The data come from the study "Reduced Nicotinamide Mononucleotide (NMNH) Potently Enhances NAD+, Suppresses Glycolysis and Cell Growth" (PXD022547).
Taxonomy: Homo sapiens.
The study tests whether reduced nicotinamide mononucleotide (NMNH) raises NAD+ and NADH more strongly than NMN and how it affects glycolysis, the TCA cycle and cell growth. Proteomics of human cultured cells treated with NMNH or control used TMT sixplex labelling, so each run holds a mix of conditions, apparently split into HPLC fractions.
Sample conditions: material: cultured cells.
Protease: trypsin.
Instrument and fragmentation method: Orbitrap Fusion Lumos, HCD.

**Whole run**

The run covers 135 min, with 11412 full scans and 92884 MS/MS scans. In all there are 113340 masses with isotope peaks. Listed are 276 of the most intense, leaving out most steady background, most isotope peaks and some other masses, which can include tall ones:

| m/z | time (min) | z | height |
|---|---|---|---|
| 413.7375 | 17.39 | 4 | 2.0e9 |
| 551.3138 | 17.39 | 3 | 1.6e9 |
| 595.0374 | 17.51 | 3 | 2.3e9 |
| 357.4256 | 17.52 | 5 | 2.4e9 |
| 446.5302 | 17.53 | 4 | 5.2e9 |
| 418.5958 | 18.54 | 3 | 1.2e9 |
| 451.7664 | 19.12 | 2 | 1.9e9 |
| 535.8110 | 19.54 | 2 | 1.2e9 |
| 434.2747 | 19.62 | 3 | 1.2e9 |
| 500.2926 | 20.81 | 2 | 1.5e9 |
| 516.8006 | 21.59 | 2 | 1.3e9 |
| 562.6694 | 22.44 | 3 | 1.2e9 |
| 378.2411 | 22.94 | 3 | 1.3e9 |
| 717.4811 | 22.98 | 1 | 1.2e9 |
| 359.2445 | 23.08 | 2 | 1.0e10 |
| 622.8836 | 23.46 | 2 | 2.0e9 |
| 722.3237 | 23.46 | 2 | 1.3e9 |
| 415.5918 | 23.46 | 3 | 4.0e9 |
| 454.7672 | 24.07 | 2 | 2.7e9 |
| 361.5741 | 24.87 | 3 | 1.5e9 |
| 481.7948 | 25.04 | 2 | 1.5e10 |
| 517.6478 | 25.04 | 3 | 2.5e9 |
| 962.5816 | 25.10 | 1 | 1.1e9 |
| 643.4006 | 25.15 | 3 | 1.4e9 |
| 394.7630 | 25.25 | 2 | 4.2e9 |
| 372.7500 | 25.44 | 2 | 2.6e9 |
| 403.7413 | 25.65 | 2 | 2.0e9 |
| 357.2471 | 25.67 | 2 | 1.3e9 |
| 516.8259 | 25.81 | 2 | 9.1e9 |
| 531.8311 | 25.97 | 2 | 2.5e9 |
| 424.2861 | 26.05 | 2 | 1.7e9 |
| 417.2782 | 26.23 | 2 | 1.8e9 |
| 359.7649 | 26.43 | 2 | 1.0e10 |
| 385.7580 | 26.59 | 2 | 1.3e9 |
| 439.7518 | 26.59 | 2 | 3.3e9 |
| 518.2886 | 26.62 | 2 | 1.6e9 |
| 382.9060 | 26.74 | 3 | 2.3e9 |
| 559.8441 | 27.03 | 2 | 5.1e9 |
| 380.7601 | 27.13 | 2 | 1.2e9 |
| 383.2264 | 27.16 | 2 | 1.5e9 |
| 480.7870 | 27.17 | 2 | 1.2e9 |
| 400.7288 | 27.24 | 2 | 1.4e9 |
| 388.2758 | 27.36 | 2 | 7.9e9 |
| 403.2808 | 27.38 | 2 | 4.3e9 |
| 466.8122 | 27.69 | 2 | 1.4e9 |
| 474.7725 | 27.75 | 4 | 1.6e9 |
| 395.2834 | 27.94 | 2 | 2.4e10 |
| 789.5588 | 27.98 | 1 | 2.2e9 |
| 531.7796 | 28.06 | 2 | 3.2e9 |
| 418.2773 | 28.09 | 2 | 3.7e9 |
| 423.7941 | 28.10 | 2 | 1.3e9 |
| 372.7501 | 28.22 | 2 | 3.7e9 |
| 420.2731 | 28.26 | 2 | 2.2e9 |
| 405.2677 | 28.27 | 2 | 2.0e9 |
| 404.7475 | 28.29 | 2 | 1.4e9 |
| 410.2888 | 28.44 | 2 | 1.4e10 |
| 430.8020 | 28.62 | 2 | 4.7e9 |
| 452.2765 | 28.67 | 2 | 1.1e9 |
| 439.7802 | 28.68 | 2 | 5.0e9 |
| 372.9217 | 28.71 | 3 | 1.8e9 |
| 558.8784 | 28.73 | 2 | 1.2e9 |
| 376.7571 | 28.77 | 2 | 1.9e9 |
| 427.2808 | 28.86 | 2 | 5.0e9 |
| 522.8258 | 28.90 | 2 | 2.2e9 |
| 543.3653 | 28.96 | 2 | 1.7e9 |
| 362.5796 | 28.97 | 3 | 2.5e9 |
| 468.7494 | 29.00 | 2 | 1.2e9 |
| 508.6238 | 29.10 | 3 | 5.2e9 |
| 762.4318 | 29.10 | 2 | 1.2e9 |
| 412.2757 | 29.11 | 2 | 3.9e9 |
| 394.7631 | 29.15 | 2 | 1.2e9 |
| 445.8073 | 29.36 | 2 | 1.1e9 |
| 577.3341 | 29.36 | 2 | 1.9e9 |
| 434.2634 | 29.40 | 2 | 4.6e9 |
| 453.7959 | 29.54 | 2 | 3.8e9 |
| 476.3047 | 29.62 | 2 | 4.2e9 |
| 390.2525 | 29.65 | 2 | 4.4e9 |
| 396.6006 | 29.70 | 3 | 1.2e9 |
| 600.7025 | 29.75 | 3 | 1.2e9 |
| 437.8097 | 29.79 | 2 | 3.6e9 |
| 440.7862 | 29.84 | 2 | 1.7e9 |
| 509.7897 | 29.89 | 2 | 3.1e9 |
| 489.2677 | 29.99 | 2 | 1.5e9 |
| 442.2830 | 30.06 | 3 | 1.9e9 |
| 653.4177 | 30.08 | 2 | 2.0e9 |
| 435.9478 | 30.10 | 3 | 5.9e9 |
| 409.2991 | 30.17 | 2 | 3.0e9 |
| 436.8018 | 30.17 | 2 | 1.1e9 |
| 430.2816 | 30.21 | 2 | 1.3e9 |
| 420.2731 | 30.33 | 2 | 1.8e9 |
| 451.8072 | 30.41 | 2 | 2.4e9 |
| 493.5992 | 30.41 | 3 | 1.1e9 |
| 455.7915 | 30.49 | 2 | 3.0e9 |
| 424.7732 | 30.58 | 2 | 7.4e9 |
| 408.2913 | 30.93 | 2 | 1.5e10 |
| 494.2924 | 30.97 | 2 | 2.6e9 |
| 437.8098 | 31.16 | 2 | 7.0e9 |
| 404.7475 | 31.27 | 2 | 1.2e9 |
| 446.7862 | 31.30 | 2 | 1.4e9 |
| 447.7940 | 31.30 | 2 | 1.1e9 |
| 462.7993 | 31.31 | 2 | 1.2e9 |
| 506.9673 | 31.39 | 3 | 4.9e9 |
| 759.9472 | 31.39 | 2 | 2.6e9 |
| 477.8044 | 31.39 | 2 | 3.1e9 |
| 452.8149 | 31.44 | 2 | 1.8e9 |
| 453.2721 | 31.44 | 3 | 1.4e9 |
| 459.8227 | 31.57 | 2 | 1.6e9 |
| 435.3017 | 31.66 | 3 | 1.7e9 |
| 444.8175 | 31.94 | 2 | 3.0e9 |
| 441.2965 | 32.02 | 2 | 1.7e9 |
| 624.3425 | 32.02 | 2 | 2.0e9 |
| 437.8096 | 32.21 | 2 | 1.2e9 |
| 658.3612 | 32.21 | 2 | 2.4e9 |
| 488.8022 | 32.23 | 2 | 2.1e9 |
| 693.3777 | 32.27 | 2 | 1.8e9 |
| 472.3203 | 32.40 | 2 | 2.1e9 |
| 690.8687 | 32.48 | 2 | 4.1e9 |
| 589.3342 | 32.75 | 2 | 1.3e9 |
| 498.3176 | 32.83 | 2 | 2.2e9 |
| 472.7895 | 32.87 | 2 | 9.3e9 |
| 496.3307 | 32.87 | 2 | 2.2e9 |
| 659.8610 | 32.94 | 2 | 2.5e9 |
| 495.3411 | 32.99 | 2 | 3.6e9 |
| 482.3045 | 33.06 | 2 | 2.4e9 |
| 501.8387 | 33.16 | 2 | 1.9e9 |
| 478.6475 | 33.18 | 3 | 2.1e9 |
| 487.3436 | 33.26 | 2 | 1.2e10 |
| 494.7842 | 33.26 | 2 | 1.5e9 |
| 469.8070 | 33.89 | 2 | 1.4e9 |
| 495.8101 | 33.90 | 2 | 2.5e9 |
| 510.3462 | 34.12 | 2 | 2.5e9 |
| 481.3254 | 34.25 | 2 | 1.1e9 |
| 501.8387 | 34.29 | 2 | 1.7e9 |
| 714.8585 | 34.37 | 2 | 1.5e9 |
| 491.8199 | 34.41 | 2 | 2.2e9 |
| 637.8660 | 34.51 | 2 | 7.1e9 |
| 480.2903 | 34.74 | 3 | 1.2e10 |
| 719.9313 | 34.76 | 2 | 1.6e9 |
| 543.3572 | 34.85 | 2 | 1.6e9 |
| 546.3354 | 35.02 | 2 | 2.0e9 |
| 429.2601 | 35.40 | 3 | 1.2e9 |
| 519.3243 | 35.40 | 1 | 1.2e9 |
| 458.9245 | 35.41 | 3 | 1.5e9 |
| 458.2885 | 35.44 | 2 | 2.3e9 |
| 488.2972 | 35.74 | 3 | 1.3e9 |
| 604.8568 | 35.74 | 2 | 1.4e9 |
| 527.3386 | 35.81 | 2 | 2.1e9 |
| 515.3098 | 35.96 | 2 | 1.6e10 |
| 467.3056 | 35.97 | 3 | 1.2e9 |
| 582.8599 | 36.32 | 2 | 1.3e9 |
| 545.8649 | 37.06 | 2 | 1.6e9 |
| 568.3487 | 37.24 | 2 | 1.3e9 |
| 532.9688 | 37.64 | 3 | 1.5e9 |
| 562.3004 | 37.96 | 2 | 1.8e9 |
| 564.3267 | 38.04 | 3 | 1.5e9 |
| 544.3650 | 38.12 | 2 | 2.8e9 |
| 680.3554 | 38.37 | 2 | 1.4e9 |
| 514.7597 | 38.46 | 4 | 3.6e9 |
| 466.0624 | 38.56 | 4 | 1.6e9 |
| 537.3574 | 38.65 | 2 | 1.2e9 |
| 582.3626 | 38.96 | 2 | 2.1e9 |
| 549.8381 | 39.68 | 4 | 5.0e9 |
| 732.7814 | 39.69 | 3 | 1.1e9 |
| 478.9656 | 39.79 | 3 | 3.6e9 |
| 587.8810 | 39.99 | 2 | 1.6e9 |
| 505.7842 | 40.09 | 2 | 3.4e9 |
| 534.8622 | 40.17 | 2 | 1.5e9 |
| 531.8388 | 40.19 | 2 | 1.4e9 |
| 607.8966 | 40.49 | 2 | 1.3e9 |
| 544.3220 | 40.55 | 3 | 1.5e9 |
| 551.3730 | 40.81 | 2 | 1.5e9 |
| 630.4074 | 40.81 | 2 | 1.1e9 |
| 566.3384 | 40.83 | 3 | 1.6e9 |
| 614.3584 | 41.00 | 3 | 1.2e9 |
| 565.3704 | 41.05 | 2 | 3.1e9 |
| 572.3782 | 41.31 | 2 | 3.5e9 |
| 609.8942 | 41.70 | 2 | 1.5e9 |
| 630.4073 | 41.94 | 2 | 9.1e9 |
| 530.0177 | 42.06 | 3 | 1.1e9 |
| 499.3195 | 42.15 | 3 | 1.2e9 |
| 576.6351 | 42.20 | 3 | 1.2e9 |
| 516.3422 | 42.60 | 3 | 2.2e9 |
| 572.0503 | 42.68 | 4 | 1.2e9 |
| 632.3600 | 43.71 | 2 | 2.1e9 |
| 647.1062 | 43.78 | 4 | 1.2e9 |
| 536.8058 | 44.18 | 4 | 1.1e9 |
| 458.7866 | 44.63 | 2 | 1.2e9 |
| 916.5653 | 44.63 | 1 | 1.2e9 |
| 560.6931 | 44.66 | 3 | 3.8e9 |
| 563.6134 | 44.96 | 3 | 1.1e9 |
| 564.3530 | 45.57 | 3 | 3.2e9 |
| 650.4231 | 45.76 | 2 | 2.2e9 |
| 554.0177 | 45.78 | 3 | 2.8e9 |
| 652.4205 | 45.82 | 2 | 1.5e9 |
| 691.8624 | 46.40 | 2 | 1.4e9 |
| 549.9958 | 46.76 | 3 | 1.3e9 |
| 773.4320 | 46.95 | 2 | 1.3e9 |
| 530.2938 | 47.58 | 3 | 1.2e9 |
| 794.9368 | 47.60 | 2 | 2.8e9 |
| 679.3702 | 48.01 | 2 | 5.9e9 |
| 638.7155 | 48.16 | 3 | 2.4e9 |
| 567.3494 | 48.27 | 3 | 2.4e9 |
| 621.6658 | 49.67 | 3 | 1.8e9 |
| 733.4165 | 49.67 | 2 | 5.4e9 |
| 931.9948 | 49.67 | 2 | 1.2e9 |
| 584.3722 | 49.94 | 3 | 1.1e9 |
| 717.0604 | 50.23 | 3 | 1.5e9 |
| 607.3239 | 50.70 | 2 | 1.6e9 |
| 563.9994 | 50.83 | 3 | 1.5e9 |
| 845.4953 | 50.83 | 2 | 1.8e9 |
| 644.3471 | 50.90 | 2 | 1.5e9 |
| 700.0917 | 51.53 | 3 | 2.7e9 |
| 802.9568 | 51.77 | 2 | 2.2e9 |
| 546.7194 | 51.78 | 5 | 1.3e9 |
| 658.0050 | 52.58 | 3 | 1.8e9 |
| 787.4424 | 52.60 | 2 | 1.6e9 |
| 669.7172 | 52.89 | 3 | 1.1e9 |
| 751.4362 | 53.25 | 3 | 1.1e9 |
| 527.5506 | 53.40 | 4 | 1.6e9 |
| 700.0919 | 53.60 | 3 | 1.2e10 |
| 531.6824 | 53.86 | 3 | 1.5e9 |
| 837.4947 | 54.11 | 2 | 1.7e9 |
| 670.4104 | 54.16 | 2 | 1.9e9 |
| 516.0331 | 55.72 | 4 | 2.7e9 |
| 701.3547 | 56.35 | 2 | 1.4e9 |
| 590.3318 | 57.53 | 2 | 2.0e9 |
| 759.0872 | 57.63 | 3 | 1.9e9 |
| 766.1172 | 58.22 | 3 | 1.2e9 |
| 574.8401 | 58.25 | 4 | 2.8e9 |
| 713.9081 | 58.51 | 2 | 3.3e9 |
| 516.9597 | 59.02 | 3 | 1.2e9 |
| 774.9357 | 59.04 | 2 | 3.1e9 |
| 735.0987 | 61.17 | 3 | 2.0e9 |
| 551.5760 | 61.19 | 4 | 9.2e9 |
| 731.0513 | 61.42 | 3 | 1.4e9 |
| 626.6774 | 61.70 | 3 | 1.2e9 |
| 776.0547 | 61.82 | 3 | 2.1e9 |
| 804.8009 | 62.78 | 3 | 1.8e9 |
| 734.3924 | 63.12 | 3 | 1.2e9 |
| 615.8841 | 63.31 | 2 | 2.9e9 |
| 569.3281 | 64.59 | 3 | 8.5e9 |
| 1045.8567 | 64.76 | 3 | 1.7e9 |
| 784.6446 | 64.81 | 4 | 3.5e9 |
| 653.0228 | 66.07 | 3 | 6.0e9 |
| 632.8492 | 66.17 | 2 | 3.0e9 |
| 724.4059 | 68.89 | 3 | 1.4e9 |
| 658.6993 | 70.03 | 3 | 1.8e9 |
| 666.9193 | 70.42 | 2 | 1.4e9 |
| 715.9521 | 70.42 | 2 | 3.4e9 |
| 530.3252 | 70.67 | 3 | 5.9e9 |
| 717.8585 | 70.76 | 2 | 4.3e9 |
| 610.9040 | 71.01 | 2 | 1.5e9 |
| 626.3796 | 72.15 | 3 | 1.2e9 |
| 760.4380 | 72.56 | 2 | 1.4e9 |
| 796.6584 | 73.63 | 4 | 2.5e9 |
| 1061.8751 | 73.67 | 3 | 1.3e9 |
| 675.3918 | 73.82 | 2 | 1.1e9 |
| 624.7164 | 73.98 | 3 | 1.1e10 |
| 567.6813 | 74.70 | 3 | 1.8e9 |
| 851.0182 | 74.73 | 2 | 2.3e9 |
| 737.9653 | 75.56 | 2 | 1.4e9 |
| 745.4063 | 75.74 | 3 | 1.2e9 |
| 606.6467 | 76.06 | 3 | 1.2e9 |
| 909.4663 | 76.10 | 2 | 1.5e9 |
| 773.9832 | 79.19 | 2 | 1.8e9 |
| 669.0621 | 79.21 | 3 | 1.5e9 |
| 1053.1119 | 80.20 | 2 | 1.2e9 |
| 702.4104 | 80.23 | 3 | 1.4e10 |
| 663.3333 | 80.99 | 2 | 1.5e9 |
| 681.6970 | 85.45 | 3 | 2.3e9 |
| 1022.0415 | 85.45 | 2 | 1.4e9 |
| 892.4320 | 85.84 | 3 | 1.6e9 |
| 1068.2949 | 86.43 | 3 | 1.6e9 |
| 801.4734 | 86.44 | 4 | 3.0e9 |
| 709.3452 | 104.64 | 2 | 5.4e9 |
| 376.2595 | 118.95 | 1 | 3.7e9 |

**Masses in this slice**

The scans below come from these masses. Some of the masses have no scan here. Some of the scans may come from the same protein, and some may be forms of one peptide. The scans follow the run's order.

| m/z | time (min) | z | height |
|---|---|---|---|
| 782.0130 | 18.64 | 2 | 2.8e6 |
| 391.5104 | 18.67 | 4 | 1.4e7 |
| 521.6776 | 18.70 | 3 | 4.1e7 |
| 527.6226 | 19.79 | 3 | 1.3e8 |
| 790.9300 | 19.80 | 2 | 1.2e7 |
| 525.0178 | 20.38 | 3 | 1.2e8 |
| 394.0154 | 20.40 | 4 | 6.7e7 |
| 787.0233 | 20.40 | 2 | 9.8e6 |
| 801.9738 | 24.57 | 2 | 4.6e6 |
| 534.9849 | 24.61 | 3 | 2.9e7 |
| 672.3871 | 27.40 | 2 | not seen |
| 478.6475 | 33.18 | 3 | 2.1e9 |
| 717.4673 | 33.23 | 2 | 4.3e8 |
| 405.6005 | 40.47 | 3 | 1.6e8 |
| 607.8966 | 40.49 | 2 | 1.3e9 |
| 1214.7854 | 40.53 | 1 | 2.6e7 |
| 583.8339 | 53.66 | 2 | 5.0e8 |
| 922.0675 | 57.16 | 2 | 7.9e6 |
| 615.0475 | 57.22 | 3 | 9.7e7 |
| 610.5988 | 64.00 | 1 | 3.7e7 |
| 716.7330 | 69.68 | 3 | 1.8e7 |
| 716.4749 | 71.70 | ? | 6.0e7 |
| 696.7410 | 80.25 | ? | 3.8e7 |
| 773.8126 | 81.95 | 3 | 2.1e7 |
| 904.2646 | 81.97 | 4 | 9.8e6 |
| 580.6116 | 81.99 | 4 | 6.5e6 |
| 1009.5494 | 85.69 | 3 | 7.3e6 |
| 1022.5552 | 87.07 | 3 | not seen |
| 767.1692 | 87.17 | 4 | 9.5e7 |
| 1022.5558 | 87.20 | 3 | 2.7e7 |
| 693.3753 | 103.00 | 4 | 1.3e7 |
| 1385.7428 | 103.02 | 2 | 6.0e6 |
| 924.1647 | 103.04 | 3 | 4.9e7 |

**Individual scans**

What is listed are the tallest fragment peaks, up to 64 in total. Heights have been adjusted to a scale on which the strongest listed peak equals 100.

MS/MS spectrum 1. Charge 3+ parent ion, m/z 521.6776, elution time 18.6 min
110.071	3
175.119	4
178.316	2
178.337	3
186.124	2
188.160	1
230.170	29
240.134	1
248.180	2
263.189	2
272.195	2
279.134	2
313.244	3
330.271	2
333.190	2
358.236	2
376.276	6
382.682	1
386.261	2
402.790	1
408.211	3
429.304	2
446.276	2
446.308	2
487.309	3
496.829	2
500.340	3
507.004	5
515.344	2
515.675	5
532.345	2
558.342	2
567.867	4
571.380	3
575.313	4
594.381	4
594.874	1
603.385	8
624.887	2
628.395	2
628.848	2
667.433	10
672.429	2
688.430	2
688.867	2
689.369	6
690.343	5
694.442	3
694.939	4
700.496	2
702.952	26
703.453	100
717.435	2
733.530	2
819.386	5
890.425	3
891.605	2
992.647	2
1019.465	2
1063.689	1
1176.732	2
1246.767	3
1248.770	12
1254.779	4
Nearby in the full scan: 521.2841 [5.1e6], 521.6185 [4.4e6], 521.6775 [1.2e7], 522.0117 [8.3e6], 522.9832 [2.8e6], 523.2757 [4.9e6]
Potential peptides:
  K[TMT6plex]AAATSAK[TMT6plex]K[TMT6plex] [0.85]
  [TMT6plex]-KAAATSAK[TMT6plex]K[TMT6plex] [0.15]
From: Nucleolin (NCL, P19338)
Peak identities (best match):
230.170 whole tag
330.271 a1+
376.276 y1+
402.790 y3++
429.304 b2+
446.308 y4++
496.829 y5++
500.340 b3+
515.675 parent-H2O+++
532.345 y6++
567.867 y7++
571.380 b4+
594.381 b8++
594.874 y8-NH3++
603.385 y8++
672.429 b5+
733.530 y2+
891.605 y4+
992.647 y5+
1063.689 y6+

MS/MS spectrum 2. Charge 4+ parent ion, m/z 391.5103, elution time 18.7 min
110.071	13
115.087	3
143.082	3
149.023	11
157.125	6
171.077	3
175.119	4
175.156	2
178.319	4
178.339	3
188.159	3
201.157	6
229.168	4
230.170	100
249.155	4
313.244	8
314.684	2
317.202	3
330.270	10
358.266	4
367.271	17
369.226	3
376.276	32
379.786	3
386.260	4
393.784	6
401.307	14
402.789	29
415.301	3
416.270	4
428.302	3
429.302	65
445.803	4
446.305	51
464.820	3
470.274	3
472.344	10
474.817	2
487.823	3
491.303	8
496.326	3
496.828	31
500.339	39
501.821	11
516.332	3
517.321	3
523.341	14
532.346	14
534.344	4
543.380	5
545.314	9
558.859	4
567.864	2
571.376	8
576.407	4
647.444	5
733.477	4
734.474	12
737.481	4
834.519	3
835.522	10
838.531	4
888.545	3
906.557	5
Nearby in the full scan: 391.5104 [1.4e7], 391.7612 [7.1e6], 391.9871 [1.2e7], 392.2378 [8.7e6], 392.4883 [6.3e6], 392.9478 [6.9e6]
The same neutral mass as scan 1, in a different charge state and at about the same time. Recurring here: scan 1's b3+, b4+, y1+, y3++, y4++, y5++, y6++ and y7++.
Potential peptides:
  K[TMT6plex]AAATSAK[TMT6plex]K[TMT6plex] [0.98]
From: Nucleolin (NCL, P19338)
Peak identities:
115.087 internal AA-CO
143.082 internal AA
230.170 whole tag
330.270 a1+
358.266 y1-H2O+
367.271 y2++
376.276 y1+
401.307 a2+
402.789 y3++
429.302 b2+
446.305 y4++
472.344 a3+
487.823 y5-H2O++
496.828 y5++
500.339 b3+
516.332 internal SAK[TMT6plex]
523.341 y6-H2O++
532.346 y6++
543.380 a4+
558.859 y7-H2O++
567.864 y7++
571.376 b4+

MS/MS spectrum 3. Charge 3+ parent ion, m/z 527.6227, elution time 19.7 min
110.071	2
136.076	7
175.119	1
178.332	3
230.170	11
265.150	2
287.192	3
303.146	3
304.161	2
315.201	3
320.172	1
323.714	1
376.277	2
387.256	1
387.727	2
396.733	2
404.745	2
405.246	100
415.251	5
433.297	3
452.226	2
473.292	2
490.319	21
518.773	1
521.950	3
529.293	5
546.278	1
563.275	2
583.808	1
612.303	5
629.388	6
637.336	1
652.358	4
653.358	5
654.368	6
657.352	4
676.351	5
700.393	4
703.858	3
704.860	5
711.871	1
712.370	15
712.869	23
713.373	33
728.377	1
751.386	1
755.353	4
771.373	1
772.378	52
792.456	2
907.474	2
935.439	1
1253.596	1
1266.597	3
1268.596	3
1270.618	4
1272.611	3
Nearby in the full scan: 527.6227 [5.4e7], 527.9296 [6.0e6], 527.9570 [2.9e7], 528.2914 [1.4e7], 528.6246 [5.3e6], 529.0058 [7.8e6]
Potential peptides:
  [TMT6plex]-GQNQDYRGGK[TMT6plex] [0.99]
From: Nucleolin (NCL, P19338)
Peak identities:
136.076 imm. Y
230.170 whole tag
287.192 b1+
315.201 y4-NH3++
320.172 internal YR
323.714 y4++
376.277 y1+
387.256 a2+
396.733 y5-NH3++
405.246 y5++
415.251 b2+
433.297 y2+
473.292 y3-NH3+
490.319 y3+
521.950 parent-NH3+++
529.293 b3+
546.278 b7++
583.808 y8++
629.388 y4-NH3+
657.352 b4+
755.353 b5-NH3+
772.378 b5+
792.456 y5-NH3+
935.439 b6+

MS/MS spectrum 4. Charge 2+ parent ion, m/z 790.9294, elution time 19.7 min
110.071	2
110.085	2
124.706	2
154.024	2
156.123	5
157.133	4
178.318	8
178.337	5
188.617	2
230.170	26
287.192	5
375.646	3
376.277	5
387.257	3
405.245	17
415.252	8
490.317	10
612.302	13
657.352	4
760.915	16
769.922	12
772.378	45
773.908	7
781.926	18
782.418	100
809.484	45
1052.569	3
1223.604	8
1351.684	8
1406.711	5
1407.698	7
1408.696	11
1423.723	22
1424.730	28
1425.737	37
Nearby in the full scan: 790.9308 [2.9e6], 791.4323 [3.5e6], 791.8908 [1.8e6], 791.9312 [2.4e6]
The same neutral mass as scan 3, at another charge and at about the same time. The peaks in common include scan 3's b1+, b2+, b4+, b5+, y1+, y3+ and y5++.
Potential peptides:
  [TMT6plex]-GQNQDYRGGK[TMT6plex] [0.99]
From: Nucleolin (NCL, P19338)
Peak identities:
230.170 whole tag
287.192 b1+
376.277 y1+
387.257 a2+
405.245 y5++
415.252 b2+
490.317 y3+
657.352 b4+
772.378 b5+
781.926 parent-H2O++
782.418 parent-NH3++
809.484 y5+
1052.569 y7+

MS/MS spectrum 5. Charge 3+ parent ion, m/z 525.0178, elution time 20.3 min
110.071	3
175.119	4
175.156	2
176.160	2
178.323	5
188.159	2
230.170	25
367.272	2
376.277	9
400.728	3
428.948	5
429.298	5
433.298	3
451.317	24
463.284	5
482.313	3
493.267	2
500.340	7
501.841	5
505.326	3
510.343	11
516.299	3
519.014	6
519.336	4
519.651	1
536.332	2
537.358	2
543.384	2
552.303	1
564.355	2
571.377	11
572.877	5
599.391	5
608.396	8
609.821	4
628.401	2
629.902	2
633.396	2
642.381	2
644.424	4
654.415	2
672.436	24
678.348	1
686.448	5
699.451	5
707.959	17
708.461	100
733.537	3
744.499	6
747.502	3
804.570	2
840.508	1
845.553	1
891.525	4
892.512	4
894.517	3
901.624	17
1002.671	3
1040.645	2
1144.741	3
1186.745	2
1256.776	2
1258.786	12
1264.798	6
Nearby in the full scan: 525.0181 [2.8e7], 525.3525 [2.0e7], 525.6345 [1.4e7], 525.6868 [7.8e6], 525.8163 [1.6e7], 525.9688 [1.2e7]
Potential peptides:
  K[TMT6plex]AAATPAK[TMT6plex]K[TMT6plex] [0.75]
  [TMT6plex]-KAAATPAK[TMT6plex]K[TMT6plex] [0.25]
From: Nucleolin (NCL, P19338)
Peak identities (best match):
230.170 whole tag
367.272 y2++
376.277 y1+
429.298 b2+
451.317 y4++
500.340 b3+
501.841 y5++
519.014 parent-H2O+++
537.358 y6++
543.384 a4+
571.377 b4+
572.877 y7++
599.391 b8++
608.396 y8++
654.415 b5-H2O+
733.537 y2+
804.570 y3+
840.508 b7+
901.624 y4+
1002.671 y5+
1144.741 y7+

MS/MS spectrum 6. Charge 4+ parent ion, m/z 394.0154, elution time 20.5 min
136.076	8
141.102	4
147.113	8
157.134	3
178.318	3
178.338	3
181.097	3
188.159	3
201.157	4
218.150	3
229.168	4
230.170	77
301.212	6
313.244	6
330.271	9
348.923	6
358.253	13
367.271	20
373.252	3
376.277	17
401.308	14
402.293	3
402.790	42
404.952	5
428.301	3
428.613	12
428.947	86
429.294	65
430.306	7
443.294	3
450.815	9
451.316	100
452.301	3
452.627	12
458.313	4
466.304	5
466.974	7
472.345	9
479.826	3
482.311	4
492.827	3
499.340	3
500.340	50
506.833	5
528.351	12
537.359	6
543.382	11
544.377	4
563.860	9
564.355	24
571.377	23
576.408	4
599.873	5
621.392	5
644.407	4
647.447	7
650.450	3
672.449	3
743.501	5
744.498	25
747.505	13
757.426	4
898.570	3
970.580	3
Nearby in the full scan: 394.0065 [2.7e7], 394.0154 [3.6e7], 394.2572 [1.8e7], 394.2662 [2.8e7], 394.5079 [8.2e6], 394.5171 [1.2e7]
Potential peptides:
  K[TMT6plex]AAATPAK[TMT6plex]K[TMT6plex] [0.90]
From: Nucleolin (NCL, P19338)
Peak identities:
230.170 whole tag
301.212 y4+++
330.271 a1+
367.271 y2++
376.277 y1+
401.308 a2+
402.790 y3++
451.316 y4++
472.345 a3+
500.340 b3+
528.351 y6-H2O++
537.359 y6++
543.382 a4+
571.377 b4+

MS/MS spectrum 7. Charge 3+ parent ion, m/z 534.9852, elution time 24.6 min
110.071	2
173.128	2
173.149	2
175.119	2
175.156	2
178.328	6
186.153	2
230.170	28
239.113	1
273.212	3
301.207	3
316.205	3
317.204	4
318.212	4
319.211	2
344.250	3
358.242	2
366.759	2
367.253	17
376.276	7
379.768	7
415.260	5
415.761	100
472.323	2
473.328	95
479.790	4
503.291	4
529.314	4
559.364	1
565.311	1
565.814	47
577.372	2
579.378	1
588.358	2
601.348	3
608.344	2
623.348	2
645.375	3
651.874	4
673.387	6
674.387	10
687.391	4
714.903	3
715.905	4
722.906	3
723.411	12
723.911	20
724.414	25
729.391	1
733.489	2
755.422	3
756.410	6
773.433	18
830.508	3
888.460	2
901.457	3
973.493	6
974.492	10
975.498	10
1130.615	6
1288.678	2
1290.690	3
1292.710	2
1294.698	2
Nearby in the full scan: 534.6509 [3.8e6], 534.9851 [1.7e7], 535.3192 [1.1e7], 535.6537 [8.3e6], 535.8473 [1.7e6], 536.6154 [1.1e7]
Potential peptides:
  [TMT6plex]-AGK[TMT6plex]N[Deamidated]QGDPK[TMT6plex] [0.99]
From: Nucleolin (NCL, P19338)
Peak identities:
230.170 whole tag
273.212 a1+
301.207 b1+
358.242 b3++
376.276 y1+
415.761 b4++
473.328 y2+
479.790 b5++
529.314 parent-NH3+++
565.814 b7++
588.358 y3+
601.348 internal K[TMT6plex]N[Deamidated]Q
645.375 y4+
651.874 y8++
755.422 y5-H2O+
756.410 y5-NH3+
773.433 y5+
830.508 b4+
888.460 y6+
1130.615 b7+

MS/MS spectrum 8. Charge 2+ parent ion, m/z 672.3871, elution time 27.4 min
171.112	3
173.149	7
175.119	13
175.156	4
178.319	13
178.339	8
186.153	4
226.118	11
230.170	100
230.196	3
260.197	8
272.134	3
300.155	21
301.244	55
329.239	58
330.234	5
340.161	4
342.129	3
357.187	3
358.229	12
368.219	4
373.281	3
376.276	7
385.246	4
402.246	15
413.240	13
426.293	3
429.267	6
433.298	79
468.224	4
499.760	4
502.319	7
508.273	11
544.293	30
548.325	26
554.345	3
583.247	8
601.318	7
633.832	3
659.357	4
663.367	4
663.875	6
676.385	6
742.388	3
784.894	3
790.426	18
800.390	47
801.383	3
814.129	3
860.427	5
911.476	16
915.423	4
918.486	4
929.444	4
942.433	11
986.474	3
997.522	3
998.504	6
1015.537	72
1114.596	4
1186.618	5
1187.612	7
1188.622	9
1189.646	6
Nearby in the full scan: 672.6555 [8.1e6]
Potential peptides:
  [TMT6plex]-VPQNQN[Deamidated]GK[TMT6plex] [0.99]
From: Nucleolin (NCL, P19338)
Peak identities:
226.118 internal PQ
230.170 whole tag
301.244 a1+
329.239 b1+
340.161 internal PQN
376.276 y1+
426.293 b2+
433.298 y2+
499.760 y7-NH3++
508.273 y7++
548.325 y3+
554.345 b3+
583.247 internal PQNQN[Deamidated]
659.357 y4-NH3+
663.875 parent-NH3++
676.385 y4+
790.426 y5+
911.476 b6+
918.486 y6+
998.504 y7-NH3+
1015.537 y7+

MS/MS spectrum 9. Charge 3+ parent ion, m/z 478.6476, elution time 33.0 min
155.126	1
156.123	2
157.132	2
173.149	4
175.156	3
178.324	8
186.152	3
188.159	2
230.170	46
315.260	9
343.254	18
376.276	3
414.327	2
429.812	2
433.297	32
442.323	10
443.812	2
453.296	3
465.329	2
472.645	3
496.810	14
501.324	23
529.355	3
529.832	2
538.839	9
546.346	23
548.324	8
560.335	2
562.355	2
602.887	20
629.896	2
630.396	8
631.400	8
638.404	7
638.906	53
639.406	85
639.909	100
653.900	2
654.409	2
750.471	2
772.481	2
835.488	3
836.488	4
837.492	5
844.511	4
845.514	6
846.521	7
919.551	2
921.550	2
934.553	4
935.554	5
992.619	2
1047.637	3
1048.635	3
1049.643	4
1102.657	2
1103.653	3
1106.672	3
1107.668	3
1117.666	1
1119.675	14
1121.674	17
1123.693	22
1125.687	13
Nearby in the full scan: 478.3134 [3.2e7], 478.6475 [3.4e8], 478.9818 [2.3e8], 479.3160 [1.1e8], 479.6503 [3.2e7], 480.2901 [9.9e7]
Potential peptides:
  [TMT6plex]-LVSK[TMT6plex]DGK[TMT6plex] [0.99]
From: Nucleolin (NCL, P19338)
Peak identities:
230.170 whole tag
315.260 a1+
343.254 b1+
376.276 y1+
414.327 a2+
433.297 y2+
442.323 b2+
443.812 b4++
453.296 y4++
472.645 parent-H2O+++
496.810 y5++
501.324 b5++
529.355 b3+
529.832 b6++
546.346 y6++
548.324 y3+
992.619 y5+

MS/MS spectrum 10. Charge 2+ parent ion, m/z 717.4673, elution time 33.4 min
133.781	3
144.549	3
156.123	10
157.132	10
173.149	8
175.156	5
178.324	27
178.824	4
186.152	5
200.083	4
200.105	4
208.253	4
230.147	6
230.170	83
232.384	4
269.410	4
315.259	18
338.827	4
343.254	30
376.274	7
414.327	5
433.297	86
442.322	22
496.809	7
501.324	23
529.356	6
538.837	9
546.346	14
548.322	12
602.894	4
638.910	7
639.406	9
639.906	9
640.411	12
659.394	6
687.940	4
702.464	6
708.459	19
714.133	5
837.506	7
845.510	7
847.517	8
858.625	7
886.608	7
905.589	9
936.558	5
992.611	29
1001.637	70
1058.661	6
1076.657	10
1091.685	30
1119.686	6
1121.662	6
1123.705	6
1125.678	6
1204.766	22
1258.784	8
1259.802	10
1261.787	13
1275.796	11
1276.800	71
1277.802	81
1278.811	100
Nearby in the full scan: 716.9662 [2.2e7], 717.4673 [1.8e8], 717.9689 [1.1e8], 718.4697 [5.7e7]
The same neutral mass as scan 9, at another charge and at about the same time. Recurring here: scan 9's b3+, b5++, y1+, y2+, y3+, y5+, y5++ and y6++.
Potential peptides:
  [TMT6plex]-LVSK[TMT6plex]DGK[TMT6plex] [0.99]
From: Nucleolin (NCL, P19338)
Peak identities:
230.170 whole tag
315.259 a1+
343.254 b1+
376.274 y1+
414.327 a2+
433.297 y2+
442.322 b2+
496.809 y5++
501.324 b5++
529.356 b3+
546.346 y6++
548.322 y3+
659.394 internal VSK[TMT6plex]D
708.459 parent-H2O++
886.608 b4+
905.589 y4+
992.611 y5+
1001.637 b5+
1058.661 b6+
1091.685 y6+

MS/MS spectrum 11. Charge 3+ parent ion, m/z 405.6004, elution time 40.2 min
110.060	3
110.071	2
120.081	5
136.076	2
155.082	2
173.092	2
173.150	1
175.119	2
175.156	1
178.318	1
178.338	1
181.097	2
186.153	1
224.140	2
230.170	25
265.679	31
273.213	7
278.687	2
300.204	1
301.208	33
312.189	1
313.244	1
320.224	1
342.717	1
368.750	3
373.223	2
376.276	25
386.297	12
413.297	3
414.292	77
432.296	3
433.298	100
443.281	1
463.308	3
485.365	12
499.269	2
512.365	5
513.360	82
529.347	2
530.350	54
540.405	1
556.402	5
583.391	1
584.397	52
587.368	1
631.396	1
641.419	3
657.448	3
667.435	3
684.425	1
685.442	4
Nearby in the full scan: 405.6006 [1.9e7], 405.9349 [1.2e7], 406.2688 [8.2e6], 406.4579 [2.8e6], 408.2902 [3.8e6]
Potential peptides:
  [TMT6plex]-ALVATPGK[TMT6plex] [0.99]
From: Nucleolin (NCL, P19338)
Peak identities:
155.082 internal PG
173.092 internal AT
230.170 whole tag
265.679 y3++
273.213 a1+
301.208 b1+
342.717 y5-H2O++
376.276 y1+
386.297 a2+
414.292 b2+
433.298 y2+
485.365 a3+
513.360 b3+
530.350 y3+
556.402 a4+
584.397 b4+
631.396 y4+
657.448 a5+
667.435 b5-H2O+
684.425 y5-H2O+
685.442 b5+

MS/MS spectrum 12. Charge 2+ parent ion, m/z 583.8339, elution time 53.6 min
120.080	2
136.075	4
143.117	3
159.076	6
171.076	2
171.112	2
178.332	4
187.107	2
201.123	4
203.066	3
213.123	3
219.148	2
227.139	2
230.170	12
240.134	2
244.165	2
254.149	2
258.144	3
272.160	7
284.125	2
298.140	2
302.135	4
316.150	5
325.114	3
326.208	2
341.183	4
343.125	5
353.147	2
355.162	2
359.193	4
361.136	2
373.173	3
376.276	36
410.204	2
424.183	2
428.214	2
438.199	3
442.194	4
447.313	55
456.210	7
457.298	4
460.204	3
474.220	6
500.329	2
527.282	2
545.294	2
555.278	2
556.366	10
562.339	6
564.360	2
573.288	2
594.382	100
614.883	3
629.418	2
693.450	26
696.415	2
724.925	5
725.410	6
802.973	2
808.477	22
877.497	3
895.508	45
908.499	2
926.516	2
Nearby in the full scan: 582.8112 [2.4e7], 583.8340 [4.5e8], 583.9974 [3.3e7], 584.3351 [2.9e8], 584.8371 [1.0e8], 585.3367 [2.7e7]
Potential peptides:
  TGISDVFAK[TMT6plex] [0.99]
From: Nucleolin (NCL, P19338)
Peak identities:
120.080 imm. F
143.117 internal GI-CO
159.076 b2+
171.112 internal GI
201.123 internal IS
203.066 internal SD
230.170 whole tag
240.134 internal GIS-H2O
244.165 a3+
254.149 b3-H2O+
258.144 internal GIS
272.160 b3+
284.125 internal SDV-H2O
298.140 internal ISD-H2O
302.135 internal SDV
316.150 internal ISD
341.183 b4-H2O+
359.193 b4+
373.173 internal GISD
376.276 y1+
447.313 y2+
456.210 b5-H2O+
474.220 b5+
545.294 a6+
555.278 b6-H2O+
573.288 b6+
594.382 y3+
693.450 y4+
808.477 y5+
877.497 y6-H2O+
895.508 y6+

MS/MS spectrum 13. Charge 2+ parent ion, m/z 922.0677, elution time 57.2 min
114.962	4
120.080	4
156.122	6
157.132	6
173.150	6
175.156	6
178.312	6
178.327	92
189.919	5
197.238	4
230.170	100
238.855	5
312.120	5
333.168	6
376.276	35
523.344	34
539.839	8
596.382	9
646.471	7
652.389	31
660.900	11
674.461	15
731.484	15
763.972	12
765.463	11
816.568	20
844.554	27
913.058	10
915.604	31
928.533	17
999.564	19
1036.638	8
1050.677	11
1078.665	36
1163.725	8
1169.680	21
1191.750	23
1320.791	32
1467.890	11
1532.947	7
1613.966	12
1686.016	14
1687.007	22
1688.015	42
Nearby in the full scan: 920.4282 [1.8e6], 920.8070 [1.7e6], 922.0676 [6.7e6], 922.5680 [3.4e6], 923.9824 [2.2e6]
Potential peptides:
  [TMT6plex]-SK[TMT6plex]GIAYIEFK[TMT6plex] [0.99]
From: Nucleolin (NCL, P19338)
Peak identities:
120.080 imm. F
230.170 whole tag
376.276 y1+
523.344 y2+
539.839 b6++
596.382 b7++
646.471 a2+
652.389 y3+
660.900 b8++
674.461 b2+
731.484 b3+
763.972 y9++
765.463 y4+
816.568 a4+
844.554 b4+
913.058 parent-H2O++
915.604 b5+
928.533 y5+
999.564 y6+
1050.677 a6+
1078.665 b6+
1169.680 y8+
1191.750 b7+
1320.791 b8+

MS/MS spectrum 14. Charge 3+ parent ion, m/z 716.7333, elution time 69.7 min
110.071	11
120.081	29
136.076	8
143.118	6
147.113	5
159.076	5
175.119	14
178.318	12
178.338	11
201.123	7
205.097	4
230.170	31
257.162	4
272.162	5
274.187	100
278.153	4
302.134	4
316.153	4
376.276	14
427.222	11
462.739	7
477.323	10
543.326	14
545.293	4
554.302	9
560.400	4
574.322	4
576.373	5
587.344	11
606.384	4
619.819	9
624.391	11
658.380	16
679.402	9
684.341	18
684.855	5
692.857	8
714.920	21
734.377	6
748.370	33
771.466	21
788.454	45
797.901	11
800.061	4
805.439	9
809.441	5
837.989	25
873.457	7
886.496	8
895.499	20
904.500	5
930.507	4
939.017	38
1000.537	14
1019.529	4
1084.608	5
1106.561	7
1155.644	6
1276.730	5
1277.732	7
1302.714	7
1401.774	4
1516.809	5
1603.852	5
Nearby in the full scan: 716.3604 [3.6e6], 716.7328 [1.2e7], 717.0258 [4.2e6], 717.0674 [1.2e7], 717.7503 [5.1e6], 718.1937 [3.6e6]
Potential peptides:
  TGISDVFAK[TMT6plex]NDLAVVDVR [0.99]
From: Nucleolin (NCL, P19338)
Peak identities:
120.081 imm. F
159.076 b2+
175.119 y1+
201.123 internal IS
230.170 whole tag
257.162 y2-NH3+
272.162 b3+
274.187 y2+
302.134 internal SDV
587.344 y5+
658.380 y6+
679.402 y10++
714.920 y11++
771.466 y7+
788.454 y12++
837.989 y13++
886.496 y8+
895.499 y14++
930.507 y15-NH3++
939.017 y15++
1000.537 y9+

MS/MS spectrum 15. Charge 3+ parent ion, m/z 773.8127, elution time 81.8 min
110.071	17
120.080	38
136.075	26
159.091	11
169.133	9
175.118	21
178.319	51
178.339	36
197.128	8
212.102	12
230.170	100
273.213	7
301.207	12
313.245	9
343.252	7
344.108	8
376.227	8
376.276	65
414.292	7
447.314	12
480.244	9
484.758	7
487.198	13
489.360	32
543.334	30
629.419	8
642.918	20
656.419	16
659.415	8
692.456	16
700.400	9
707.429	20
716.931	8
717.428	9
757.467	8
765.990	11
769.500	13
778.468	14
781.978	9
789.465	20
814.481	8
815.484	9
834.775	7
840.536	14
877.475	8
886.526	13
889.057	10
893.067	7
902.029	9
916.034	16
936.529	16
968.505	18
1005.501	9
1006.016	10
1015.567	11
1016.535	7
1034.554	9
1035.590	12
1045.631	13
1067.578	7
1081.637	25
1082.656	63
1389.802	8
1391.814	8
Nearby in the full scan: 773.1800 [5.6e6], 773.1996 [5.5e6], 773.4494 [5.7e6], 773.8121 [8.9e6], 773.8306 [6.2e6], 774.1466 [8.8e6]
Potential peptides:
  [TMT6plex]-ALELTGLK[TMT6plex]VFGNEIK[TMT6plex] [0.99]
From: Nucleolin (NCL, P19338)
Peak identities:
120.080 imm. F
230.170 whole tag
273.213 a1+
301.207 b1+
376.276 y1+
414.292 b2+
489.360 y2+
543.334 b3+
629.419 internal TGLK[TMT6plex]
642.918 b8++
656.419 b4+
692.456 b9++
757.467 b5+
765.990 b10++
781.978 y10++
789.465 y5+
814.481 b6+
889.057 y12++
916.034 b13++
936.529 y6+
1035.590 y7+

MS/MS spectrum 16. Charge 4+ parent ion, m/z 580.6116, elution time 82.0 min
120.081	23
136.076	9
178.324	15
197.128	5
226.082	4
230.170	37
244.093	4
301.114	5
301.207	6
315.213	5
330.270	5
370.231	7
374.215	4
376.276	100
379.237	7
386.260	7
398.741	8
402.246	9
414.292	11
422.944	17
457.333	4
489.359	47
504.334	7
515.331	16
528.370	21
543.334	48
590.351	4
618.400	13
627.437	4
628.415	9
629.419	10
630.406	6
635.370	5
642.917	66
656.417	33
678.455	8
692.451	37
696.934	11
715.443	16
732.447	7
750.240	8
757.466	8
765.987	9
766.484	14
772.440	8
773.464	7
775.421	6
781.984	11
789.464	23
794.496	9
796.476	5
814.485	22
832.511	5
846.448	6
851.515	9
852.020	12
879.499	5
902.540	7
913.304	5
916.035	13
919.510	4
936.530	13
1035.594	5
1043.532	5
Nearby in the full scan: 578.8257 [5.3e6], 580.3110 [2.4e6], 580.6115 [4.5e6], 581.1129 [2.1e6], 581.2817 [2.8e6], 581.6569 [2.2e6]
Same neutral mass as scan 15, at another charge and at about the same time. Shared peaks include scan 15's b10++, b13++, y1+, y2+, y5+, y6+, y7+ and y10++.
Potential peptides:
  [TMT6plex]-ALELTGLK[TMT6plex]VFGNEIK[TMT6plex] [0.99]
From: Nucleolin (NCL, P19338)
Peak identities:
120.081 imm. F
226.082 internal NE-H2O
230.170 whole tag
244.093 internal NE
301.114 internal GNE
301.207 b1+
376.276 y1+
414.292 b2+
457.333 internal K[TMT6plex]V
489.359 y2+
515.331 a3+
528.370 internal GLK[TMT6plex]
543.334 b3+
618.400 y3+
627.437 internal GLK[TMT6plex]V
629.419 internal TGLK[TMT6plex]
642.917 b8++
656.417 b4+
692.451 b9++
696.934 y8++
732.447 y4+
757.466 b5+
765.987 b10++
766.484 b10++ iso1
772.440 y5-NH3+
773.464 y10-NH3++
781.984 y10++
789.464 y5+
794.496 b11++
796.476 b6-H2O+
814.485 b6+
832.511 y11++
851.515 b12++
852.020 b12++ iso1
916.035 b13++
919.510 y6-NH3+
936.530 y6+
1035.594 y7+

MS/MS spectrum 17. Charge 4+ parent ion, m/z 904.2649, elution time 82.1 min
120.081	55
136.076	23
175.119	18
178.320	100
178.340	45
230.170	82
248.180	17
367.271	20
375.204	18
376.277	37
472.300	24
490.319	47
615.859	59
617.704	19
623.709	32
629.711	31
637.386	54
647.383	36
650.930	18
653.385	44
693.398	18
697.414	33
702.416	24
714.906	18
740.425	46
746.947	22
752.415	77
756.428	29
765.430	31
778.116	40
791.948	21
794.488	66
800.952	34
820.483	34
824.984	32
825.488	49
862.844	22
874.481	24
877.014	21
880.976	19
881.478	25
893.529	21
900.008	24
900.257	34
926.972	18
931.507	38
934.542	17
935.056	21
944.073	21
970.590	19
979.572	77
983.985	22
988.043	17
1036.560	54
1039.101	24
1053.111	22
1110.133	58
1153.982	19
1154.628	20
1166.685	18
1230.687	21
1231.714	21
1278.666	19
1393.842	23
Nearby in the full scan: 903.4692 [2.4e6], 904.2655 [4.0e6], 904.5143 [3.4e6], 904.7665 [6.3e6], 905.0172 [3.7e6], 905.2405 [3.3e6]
Potential peptides:
  [TMT6plex]-K[TMT6plex]QK[TMT6plex]VEGTEPTTAFNLFVGNLN[Deamidated]FNK[TMT6plex] [0.98]
From: Nucleolin (NCL, P19338)
Peak identities:
120.081 imm. F
230.170 whole tag
375.204 internal FNL
376.277 y1+
490.319 y2+
629.711 b11+++
637.386 y3+
650.930 b5++
653.385 b12+++
702.416 b13+++
740.425 b14+++
752.415 y4+
778.116 b15+++
794.488 b8++
893.529 b10++
900.008 parent-NH3++++
900.257 parent-NH3++++ iso1
935.056 b11-H2O++
944.073 b11++
970.590 b12-H2O++
979.572 b12++
1036.560 y7+
1053.111 b13++
1110.133 b14++
1166.685 b15++
1231.714 b16-NH3++

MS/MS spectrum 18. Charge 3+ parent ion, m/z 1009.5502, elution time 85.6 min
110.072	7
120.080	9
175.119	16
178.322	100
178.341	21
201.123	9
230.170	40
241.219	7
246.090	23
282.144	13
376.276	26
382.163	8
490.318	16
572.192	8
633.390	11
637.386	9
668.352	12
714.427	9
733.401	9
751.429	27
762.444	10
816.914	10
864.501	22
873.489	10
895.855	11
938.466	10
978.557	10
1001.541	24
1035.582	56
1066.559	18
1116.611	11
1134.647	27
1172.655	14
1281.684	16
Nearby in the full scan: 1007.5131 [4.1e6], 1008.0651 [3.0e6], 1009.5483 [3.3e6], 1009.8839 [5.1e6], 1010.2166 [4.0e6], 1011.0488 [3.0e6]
Against scan 17, this peptide measures about 587.40 Da lighter. The peaks in common include scan 17's y1+, y2+ and y3+.
Potential peptides:
  QK[TMT6plex]VEGTEPTTAFNLFVGNLNFNK[TMT6plex] [0.99]
From: Nucleolin (NCL, P19338)
Peak identities:
120.080 imm. F
230.170 whole tag
376.276 y1+
490.318 y2+
637.386 y3+
714.427 b4+
751.429 y4+
816.914 b13++
864.501 y5+
978.557 y6+
1001.541 b7+
1035.582 y7+
1134.647 y8+

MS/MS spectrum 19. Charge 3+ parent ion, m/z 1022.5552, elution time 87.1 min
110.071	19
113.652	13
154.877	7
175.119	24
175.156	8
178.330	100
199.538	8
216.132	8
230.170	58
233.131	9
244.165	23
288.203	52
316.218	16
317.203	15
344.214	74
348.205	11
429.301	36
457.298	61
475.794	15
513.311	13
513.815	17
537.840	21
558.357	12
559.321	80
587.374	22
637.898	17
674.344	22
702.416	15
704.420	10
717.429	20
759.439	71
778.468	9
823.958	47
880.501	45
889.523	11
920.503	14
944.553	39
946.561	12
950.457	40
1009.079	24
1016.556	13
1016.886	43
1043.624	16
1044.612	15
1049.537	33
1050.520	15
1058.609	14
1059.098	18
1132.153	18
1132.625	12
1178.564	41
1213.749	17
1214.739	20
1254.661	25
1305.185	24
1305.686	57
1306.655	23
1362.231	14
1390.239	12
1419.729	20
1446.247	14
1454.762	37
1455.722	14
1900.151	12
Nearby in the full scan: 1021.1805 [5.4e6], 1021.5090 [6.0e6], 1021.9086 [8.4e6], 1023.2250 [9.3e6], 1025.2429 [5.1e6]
Potential peptides:
  NLPYK[TMT6plex]VTQDELK[TMT6plex]EVFEDAAEIR [0.90]
From: Nucleolin (NCL, P19338)
Peak identities:
175.119 y1+
230.170 whole tag
288.203 y2+
559.321 y5+
674.344 y6+
944.553 b12++
946.561 internal PYK[TMT6plex]VTQ
950.457 y8+
1009.079 b13++
1016.556 parent-H2O+++
1016.886 parent-NH3+++
1049.537 y9+
1058.609 b14++
1132.153 b15++
1178.564 y10+
1362.231 y19-H2O++

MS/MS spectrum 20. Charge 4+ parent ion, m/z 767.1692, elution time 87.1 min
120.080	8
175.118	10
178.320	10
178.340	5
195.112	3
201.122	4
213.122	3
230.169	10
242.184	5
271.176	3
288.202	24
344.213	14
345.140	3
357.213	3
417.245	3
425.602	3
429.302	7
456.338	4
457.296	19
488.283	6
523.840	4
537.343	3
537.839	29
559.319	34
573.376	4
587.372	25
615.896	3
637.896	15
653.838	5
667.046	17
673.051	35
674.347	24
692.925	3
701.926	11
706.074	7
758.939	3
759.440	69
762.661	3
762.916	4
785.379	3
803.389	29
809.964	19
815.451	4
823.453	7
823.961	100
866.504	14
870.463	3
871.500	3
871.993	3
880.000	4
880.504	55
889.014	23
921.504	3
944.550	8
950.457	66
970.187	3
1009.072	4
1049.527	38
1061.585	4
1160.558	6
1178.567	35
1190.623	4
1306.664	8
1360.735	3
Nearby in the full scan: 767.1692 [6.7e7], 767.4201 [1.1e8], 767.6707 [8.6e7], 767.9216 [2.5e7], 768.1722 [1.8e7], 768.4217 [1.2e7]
Same neutral mass as scan 19, at another charge and at about the same time. The peaks in common include scan 19's b13++, y1+, y2+, y5+, y6+, y8+, y9+ and y10+.
Potential peptides:
  NLPYK[TMT6plex]VTQDELK[TMT6plex]EVFEDAAEIR [0.90]
From: Nucleolin (NCL, P19338)
Peak identities:
120.080 imm. F
175.118 y1+
230.169 whole tag
271.176 y2-NH3+
288.202 y2+
345.140 internal TQD
417.245 y3+
488.283 y4+
559.319 y5+
673.051 b13+++
674.347 y6+
706.074 b14+++
762.661 parent-H2O++++
762.916 parent-NH3++++
785.379 y7-H2O+
803.389 y7+
944.550 b12++
950.457 y8+
1009.072 b13++
1049.527 y9+
1160.558 y10-H2O+
1178.567 y10+

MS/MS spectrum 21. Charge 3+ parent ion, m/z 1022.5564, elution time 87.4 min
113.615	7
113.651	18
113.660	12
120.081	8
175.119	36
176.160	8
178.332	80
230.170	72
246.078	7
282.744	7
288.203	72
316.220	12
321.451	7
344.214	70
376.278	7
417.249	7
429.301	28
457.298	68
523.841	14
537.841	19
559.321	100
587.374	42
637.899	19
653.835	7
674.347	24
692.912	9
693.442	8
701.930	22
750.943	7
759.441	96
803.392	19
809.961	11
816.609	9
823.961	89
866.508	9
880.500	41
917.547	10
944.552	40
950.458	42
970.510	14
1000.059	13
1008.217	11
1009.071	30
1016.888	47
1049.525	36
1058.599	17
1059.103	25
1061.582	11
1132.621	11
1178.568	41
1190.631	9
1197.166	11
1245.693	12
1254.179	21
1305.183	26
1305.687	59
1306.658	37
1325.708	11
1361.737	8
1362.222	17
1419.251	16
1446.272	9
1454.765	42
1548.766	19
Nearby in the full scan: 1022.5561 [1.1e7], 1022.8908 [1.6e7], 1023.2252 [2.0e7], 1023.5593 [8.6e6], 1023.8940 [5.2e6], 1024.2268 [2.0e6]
The same neutral mass as scan 20, in a different charge state and at about the same time. The peaks in common include that scan's y2+, y3+, y5+, y6+, y7+, y8+, y9+ and y10+.
Potential peptides:
  NLPYK[TMT6plex]VTQDELK[TMT6plex]EVFEDAAEIR [0.90]
From: Nucleolin (NCL, P19338)
Peak identities:
120.081 imm. F
175.119 y1+
230.170 whole tag
288.203 y2+
417.249 y3+
559.321 y5+
674.347 y6+
803.392 y7+
944.552 b12++
950.458 y8+
1000.059 b13-H2O++
1009.071 b13++
1016.888 parent-NH3+++
1049.525 y9+
1058.599 b14++
1059.103 b14++ iso1
1178.568 y10+
1254.179 b17++
1446.272 b21++

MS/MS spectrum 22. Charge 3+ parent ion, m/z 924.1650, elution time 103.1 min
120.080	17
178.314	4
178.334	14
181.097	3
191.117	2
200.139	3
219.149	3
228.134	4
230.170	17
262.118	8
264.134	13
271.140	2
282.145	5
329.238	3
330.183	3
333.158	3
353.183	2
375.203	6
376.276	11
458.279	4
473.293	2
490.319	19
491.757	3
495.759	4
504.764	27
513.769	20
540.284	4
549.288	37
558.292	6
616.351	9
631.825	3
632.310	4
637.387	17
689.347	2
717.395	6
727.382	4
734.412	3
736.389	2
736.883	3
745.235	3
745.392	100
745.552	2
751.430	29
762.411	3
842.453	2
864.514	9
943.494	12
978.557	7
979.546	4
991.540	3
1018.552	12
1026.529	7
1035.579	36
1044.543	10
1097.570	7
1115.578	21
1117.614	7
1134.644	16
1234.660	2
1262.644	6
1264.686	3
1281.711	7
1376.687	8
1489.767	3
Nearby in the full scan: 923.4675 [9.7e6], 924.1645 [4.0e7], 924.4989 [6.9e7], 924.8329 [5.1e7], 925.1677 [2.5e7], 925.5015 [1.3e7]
Relative to scan 18, the neutral mass is about 256.16 Da lighter. Shared peaks include that scan's y1+, y2+, y3+, y4+, y5+, y6+, y7+ and y8+. Moved by the same mass: that scan's b4+ to 458.279 (b2+ here), b7+ to 745.392 (b5+ here).
Potential peptides:
  [TMT6plex]-VEGTEPTTAFNLFVGNLNFNK[TMT6plex] [0.99]
From: Nucleolin (NCL, P19338)
Peak identities:
120.080 imm. F
200.139 internal NL-CO
228.134 internal NL
230.170 whole tag
262.118 internal FN
271.140 internal VGN
329.238 b1+
333.158 internal AFN
375.203 internal FNL
376.276 y1+
458.279 b2+
473.293 y2-NH3+
490.319 y2+
616.351 b4+
637.387 y3+
717.395 a5+
727.382 b5-H2O+
745.392 b5+
751.430 y4+
842.453 b6+
864.514 y5+
943.494 b7+
978.557 y6+
1018.552 y7-NH3+
1026.529 b8-H2O+
1035.579 y7+
1044.543 b8+
1097.570 b9-H2O+
1115.578 b9+
1117.614 y8-NH3+
1134.644 y8+
1234.660 a10+
1262.644 b10+
1264.686 y9-NH3+
1281.711 y9+
1376.687 b11+
1489.767 b12+

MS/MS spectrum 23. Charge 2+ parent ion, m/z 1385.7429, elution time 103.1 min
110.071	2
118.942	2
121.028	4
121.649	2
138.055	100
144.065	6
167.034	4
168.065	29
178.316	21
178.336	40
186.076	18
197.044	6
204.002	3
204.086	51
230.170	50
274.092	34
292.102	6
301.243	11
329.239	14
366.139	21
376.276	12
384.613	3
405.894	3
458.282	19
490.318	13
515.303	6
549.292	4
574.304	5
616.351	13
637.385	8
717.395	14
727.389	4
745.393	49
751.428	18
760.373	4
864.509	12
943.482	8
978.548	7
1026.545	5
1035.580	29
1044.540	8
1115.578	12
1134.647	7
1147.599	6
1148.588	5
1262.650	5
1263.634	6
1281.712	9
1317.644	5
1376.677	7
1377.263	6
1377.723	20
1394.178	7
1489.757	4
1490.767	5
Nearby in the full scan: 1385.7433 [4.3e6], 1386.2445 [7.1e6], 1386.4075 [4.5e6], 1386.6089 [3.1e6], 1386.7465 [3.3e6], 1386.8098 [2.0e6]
Same neutral mass as scan 22, in a different charge state and at about the same time. Shared peaks include that scan's y2+, y3+, y4+, y5+, y6+, y7+, y8+ and y9+.
Potential peptides:
  [TMT6plex]-VEGTEPTTAFNLFVGNLNFNK[TMT6plex] [0.99]
From: Nucleolin (NCL, P19338)
Peak identities:
230.170 whole tag
301.243 a1+
329.239 b1+
376.276 y1+
458.282 b2+
490.318 y2+
515.303 b3+
616.351 b4+
637.385 y3+
717.395 a5+
727.389 b5-H2O+
745.393 b5+
751.428 y4+
864.509 y5+
943.482 b7+
978.548 y6+
1035.580 y7+
1044.540 b8+
1115.578 b9+
1134.647 y8+
1148.588 y19-NH3++
1262.650 b10+
1281.712 y9+
1376.677 b11+
1489.757 b12+
1490.767 b12+ iso1

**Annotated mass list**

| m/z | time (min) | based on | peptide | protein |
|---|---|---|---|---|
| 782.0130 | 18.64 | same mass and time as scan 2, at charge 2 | K[TMT6plex]AAATSAK[TMT6plex]K[TMT6plex] | NCL |
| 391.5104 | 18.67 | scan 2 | K[TMT6plex]AAATSAK[TMT6plex]K[TMT6plex] | NCL |
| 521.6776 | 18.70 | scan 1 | K[TMT6plex]AAATSAK[TMT6plex]K[TMT6plex] (site uncertain) | NCL |
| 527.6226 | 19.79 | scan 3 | [TMT6plex]-GQNQDYRGGK[TMT6plex] | NCL |
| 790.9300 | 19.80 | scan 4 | [TMT6plex]-GQNQDYRGGK[TMT6plex] | NCL |
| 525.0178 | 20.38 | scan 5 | K[TMT6plex]AAATPAK[TMT6plex]K[TMT6plex] (site uncertain) | NCL |
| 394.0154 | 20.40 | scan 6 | K[TMT6plex]AAATPAK[TMT6plex]K[TMT6plex] | NCL |
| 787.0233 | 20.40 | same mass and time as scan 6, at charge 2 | K[TMT6plex]AAATPAK[TMT6plex]K[TMT6plex] | NCL |
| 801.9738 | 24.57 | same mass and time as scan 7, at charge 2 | [TMT6plex]-AGK[TMT6plex]N[Deamidated]QGDPK[TMT6plex] | NCL |
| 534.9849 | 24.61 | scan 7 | [TMT6plex]-AGK[TMT6plex]N[Deamidated]QGDPK[TMT6plex] | NCL |
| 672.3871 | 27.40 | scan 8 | [TMT6plex]-VPQNQN[Deamidated]GK[TMT6plex] | NCL |
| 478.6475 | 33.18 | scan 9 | [TMT6plex]-LVSK[TMT6plex]DGK[TMT6plex] | NCL |
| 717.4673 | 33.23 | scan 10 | [TMT6plex]-LVSK[TMT6plex]DGK[TMT6plex] | NCL |
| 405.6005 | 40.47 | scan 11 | [TMT6plex]-ALVATPGK[TMT6plex] | NCL |
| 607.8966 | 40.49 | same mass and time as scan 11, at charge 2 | [TMT6plex]-ALVATPGK[TMT6plex] | NCL |
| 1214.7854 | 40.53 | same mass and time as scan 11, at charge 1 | [TMT6plex]-ALVATPGK[TMT6plex] | NCL |
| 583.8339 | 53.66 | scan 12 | TGISDVFAK[TMT6plex] | NCL |
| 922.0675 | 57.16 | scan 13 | [TMT6plex]-SK[TMT6plex]GIAYIEFK[TMT6plex] | NCL |
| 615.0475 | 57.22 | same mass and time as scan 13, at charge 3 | [TMT6plex]-SK[TMT6plex]GIAYIEFK[TMT6plex] | NCL |
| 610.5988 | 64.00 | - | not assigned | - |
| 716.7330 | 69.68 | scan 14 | TGISDVFAK[TMT6plex]NDLAVVDVR | NCL |
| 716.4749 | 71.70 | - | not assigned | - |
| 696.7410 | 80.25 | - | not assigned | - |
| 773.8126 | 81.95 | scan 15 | [TMT6plex]-ALELTGLK[TMT6plex]VFGNEIK[TMT6plex] | NCL |
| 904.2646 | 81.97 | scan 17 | [TMT6plex]-K[TMT6plex]QK[TMT6plex]VEGTEPTTAFNLFVGNLN[Deamidated]FNK[TMT6plex] | NCL |
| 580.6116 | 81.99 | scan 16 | [TMT6plex]-ALELTGLK[TMT6plex]VFGNEIK[TMT6plex] | NCL |
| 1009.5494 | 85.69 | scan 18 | QK[TMT6plex]VEGTEPTTAFNLFVGNLNFNK[TMT6plex] | NCL |
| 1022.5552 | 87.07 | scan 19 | NLPYK[TMT6plex]VTQDELK[TMT6plex]EVFEDAAEIR | NCL |
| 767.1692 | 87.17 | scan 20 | NLPYK[TMT6plex]VTQDELK[TMT6plex]EVFEDAAEIR | NCL |
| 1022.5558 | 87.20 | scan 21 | NLPYK[TMT6plex]VTQDELK[TMT6plex]EVFEDAAEIR | NCL |
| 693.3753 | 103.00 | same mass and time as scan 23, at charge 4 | [TMT6plex]-VEGTEPTTAFNLFVGNLNFNK[TMT6plex] | NCL |
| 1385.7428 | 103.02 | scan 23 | [TMT6plex]-VEGTEPTTAFNLFVGNLNFNK[TMT6plex] | NCL |
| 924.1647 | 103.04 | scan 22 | [TMT6plex]-VEGTEPTTAFNLFVGNLNFNK[TMT6plex] | NCL |

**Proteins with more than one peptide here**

- Scans 1, 2, 3, 4, 5, 6, 7, 8, 9, 10, 11, 12, 13, 14, 15, 16, 17, 18, 19, 20, 21, 22 and 23: 15 peptides of Nucleolin (NCL, P19338). These scans cover residues 7-15, 55-63, 88-96, 117-124, 295-318, 325-342, 363-377, 399-437, 468-477 and 514-521 of its 710 residues.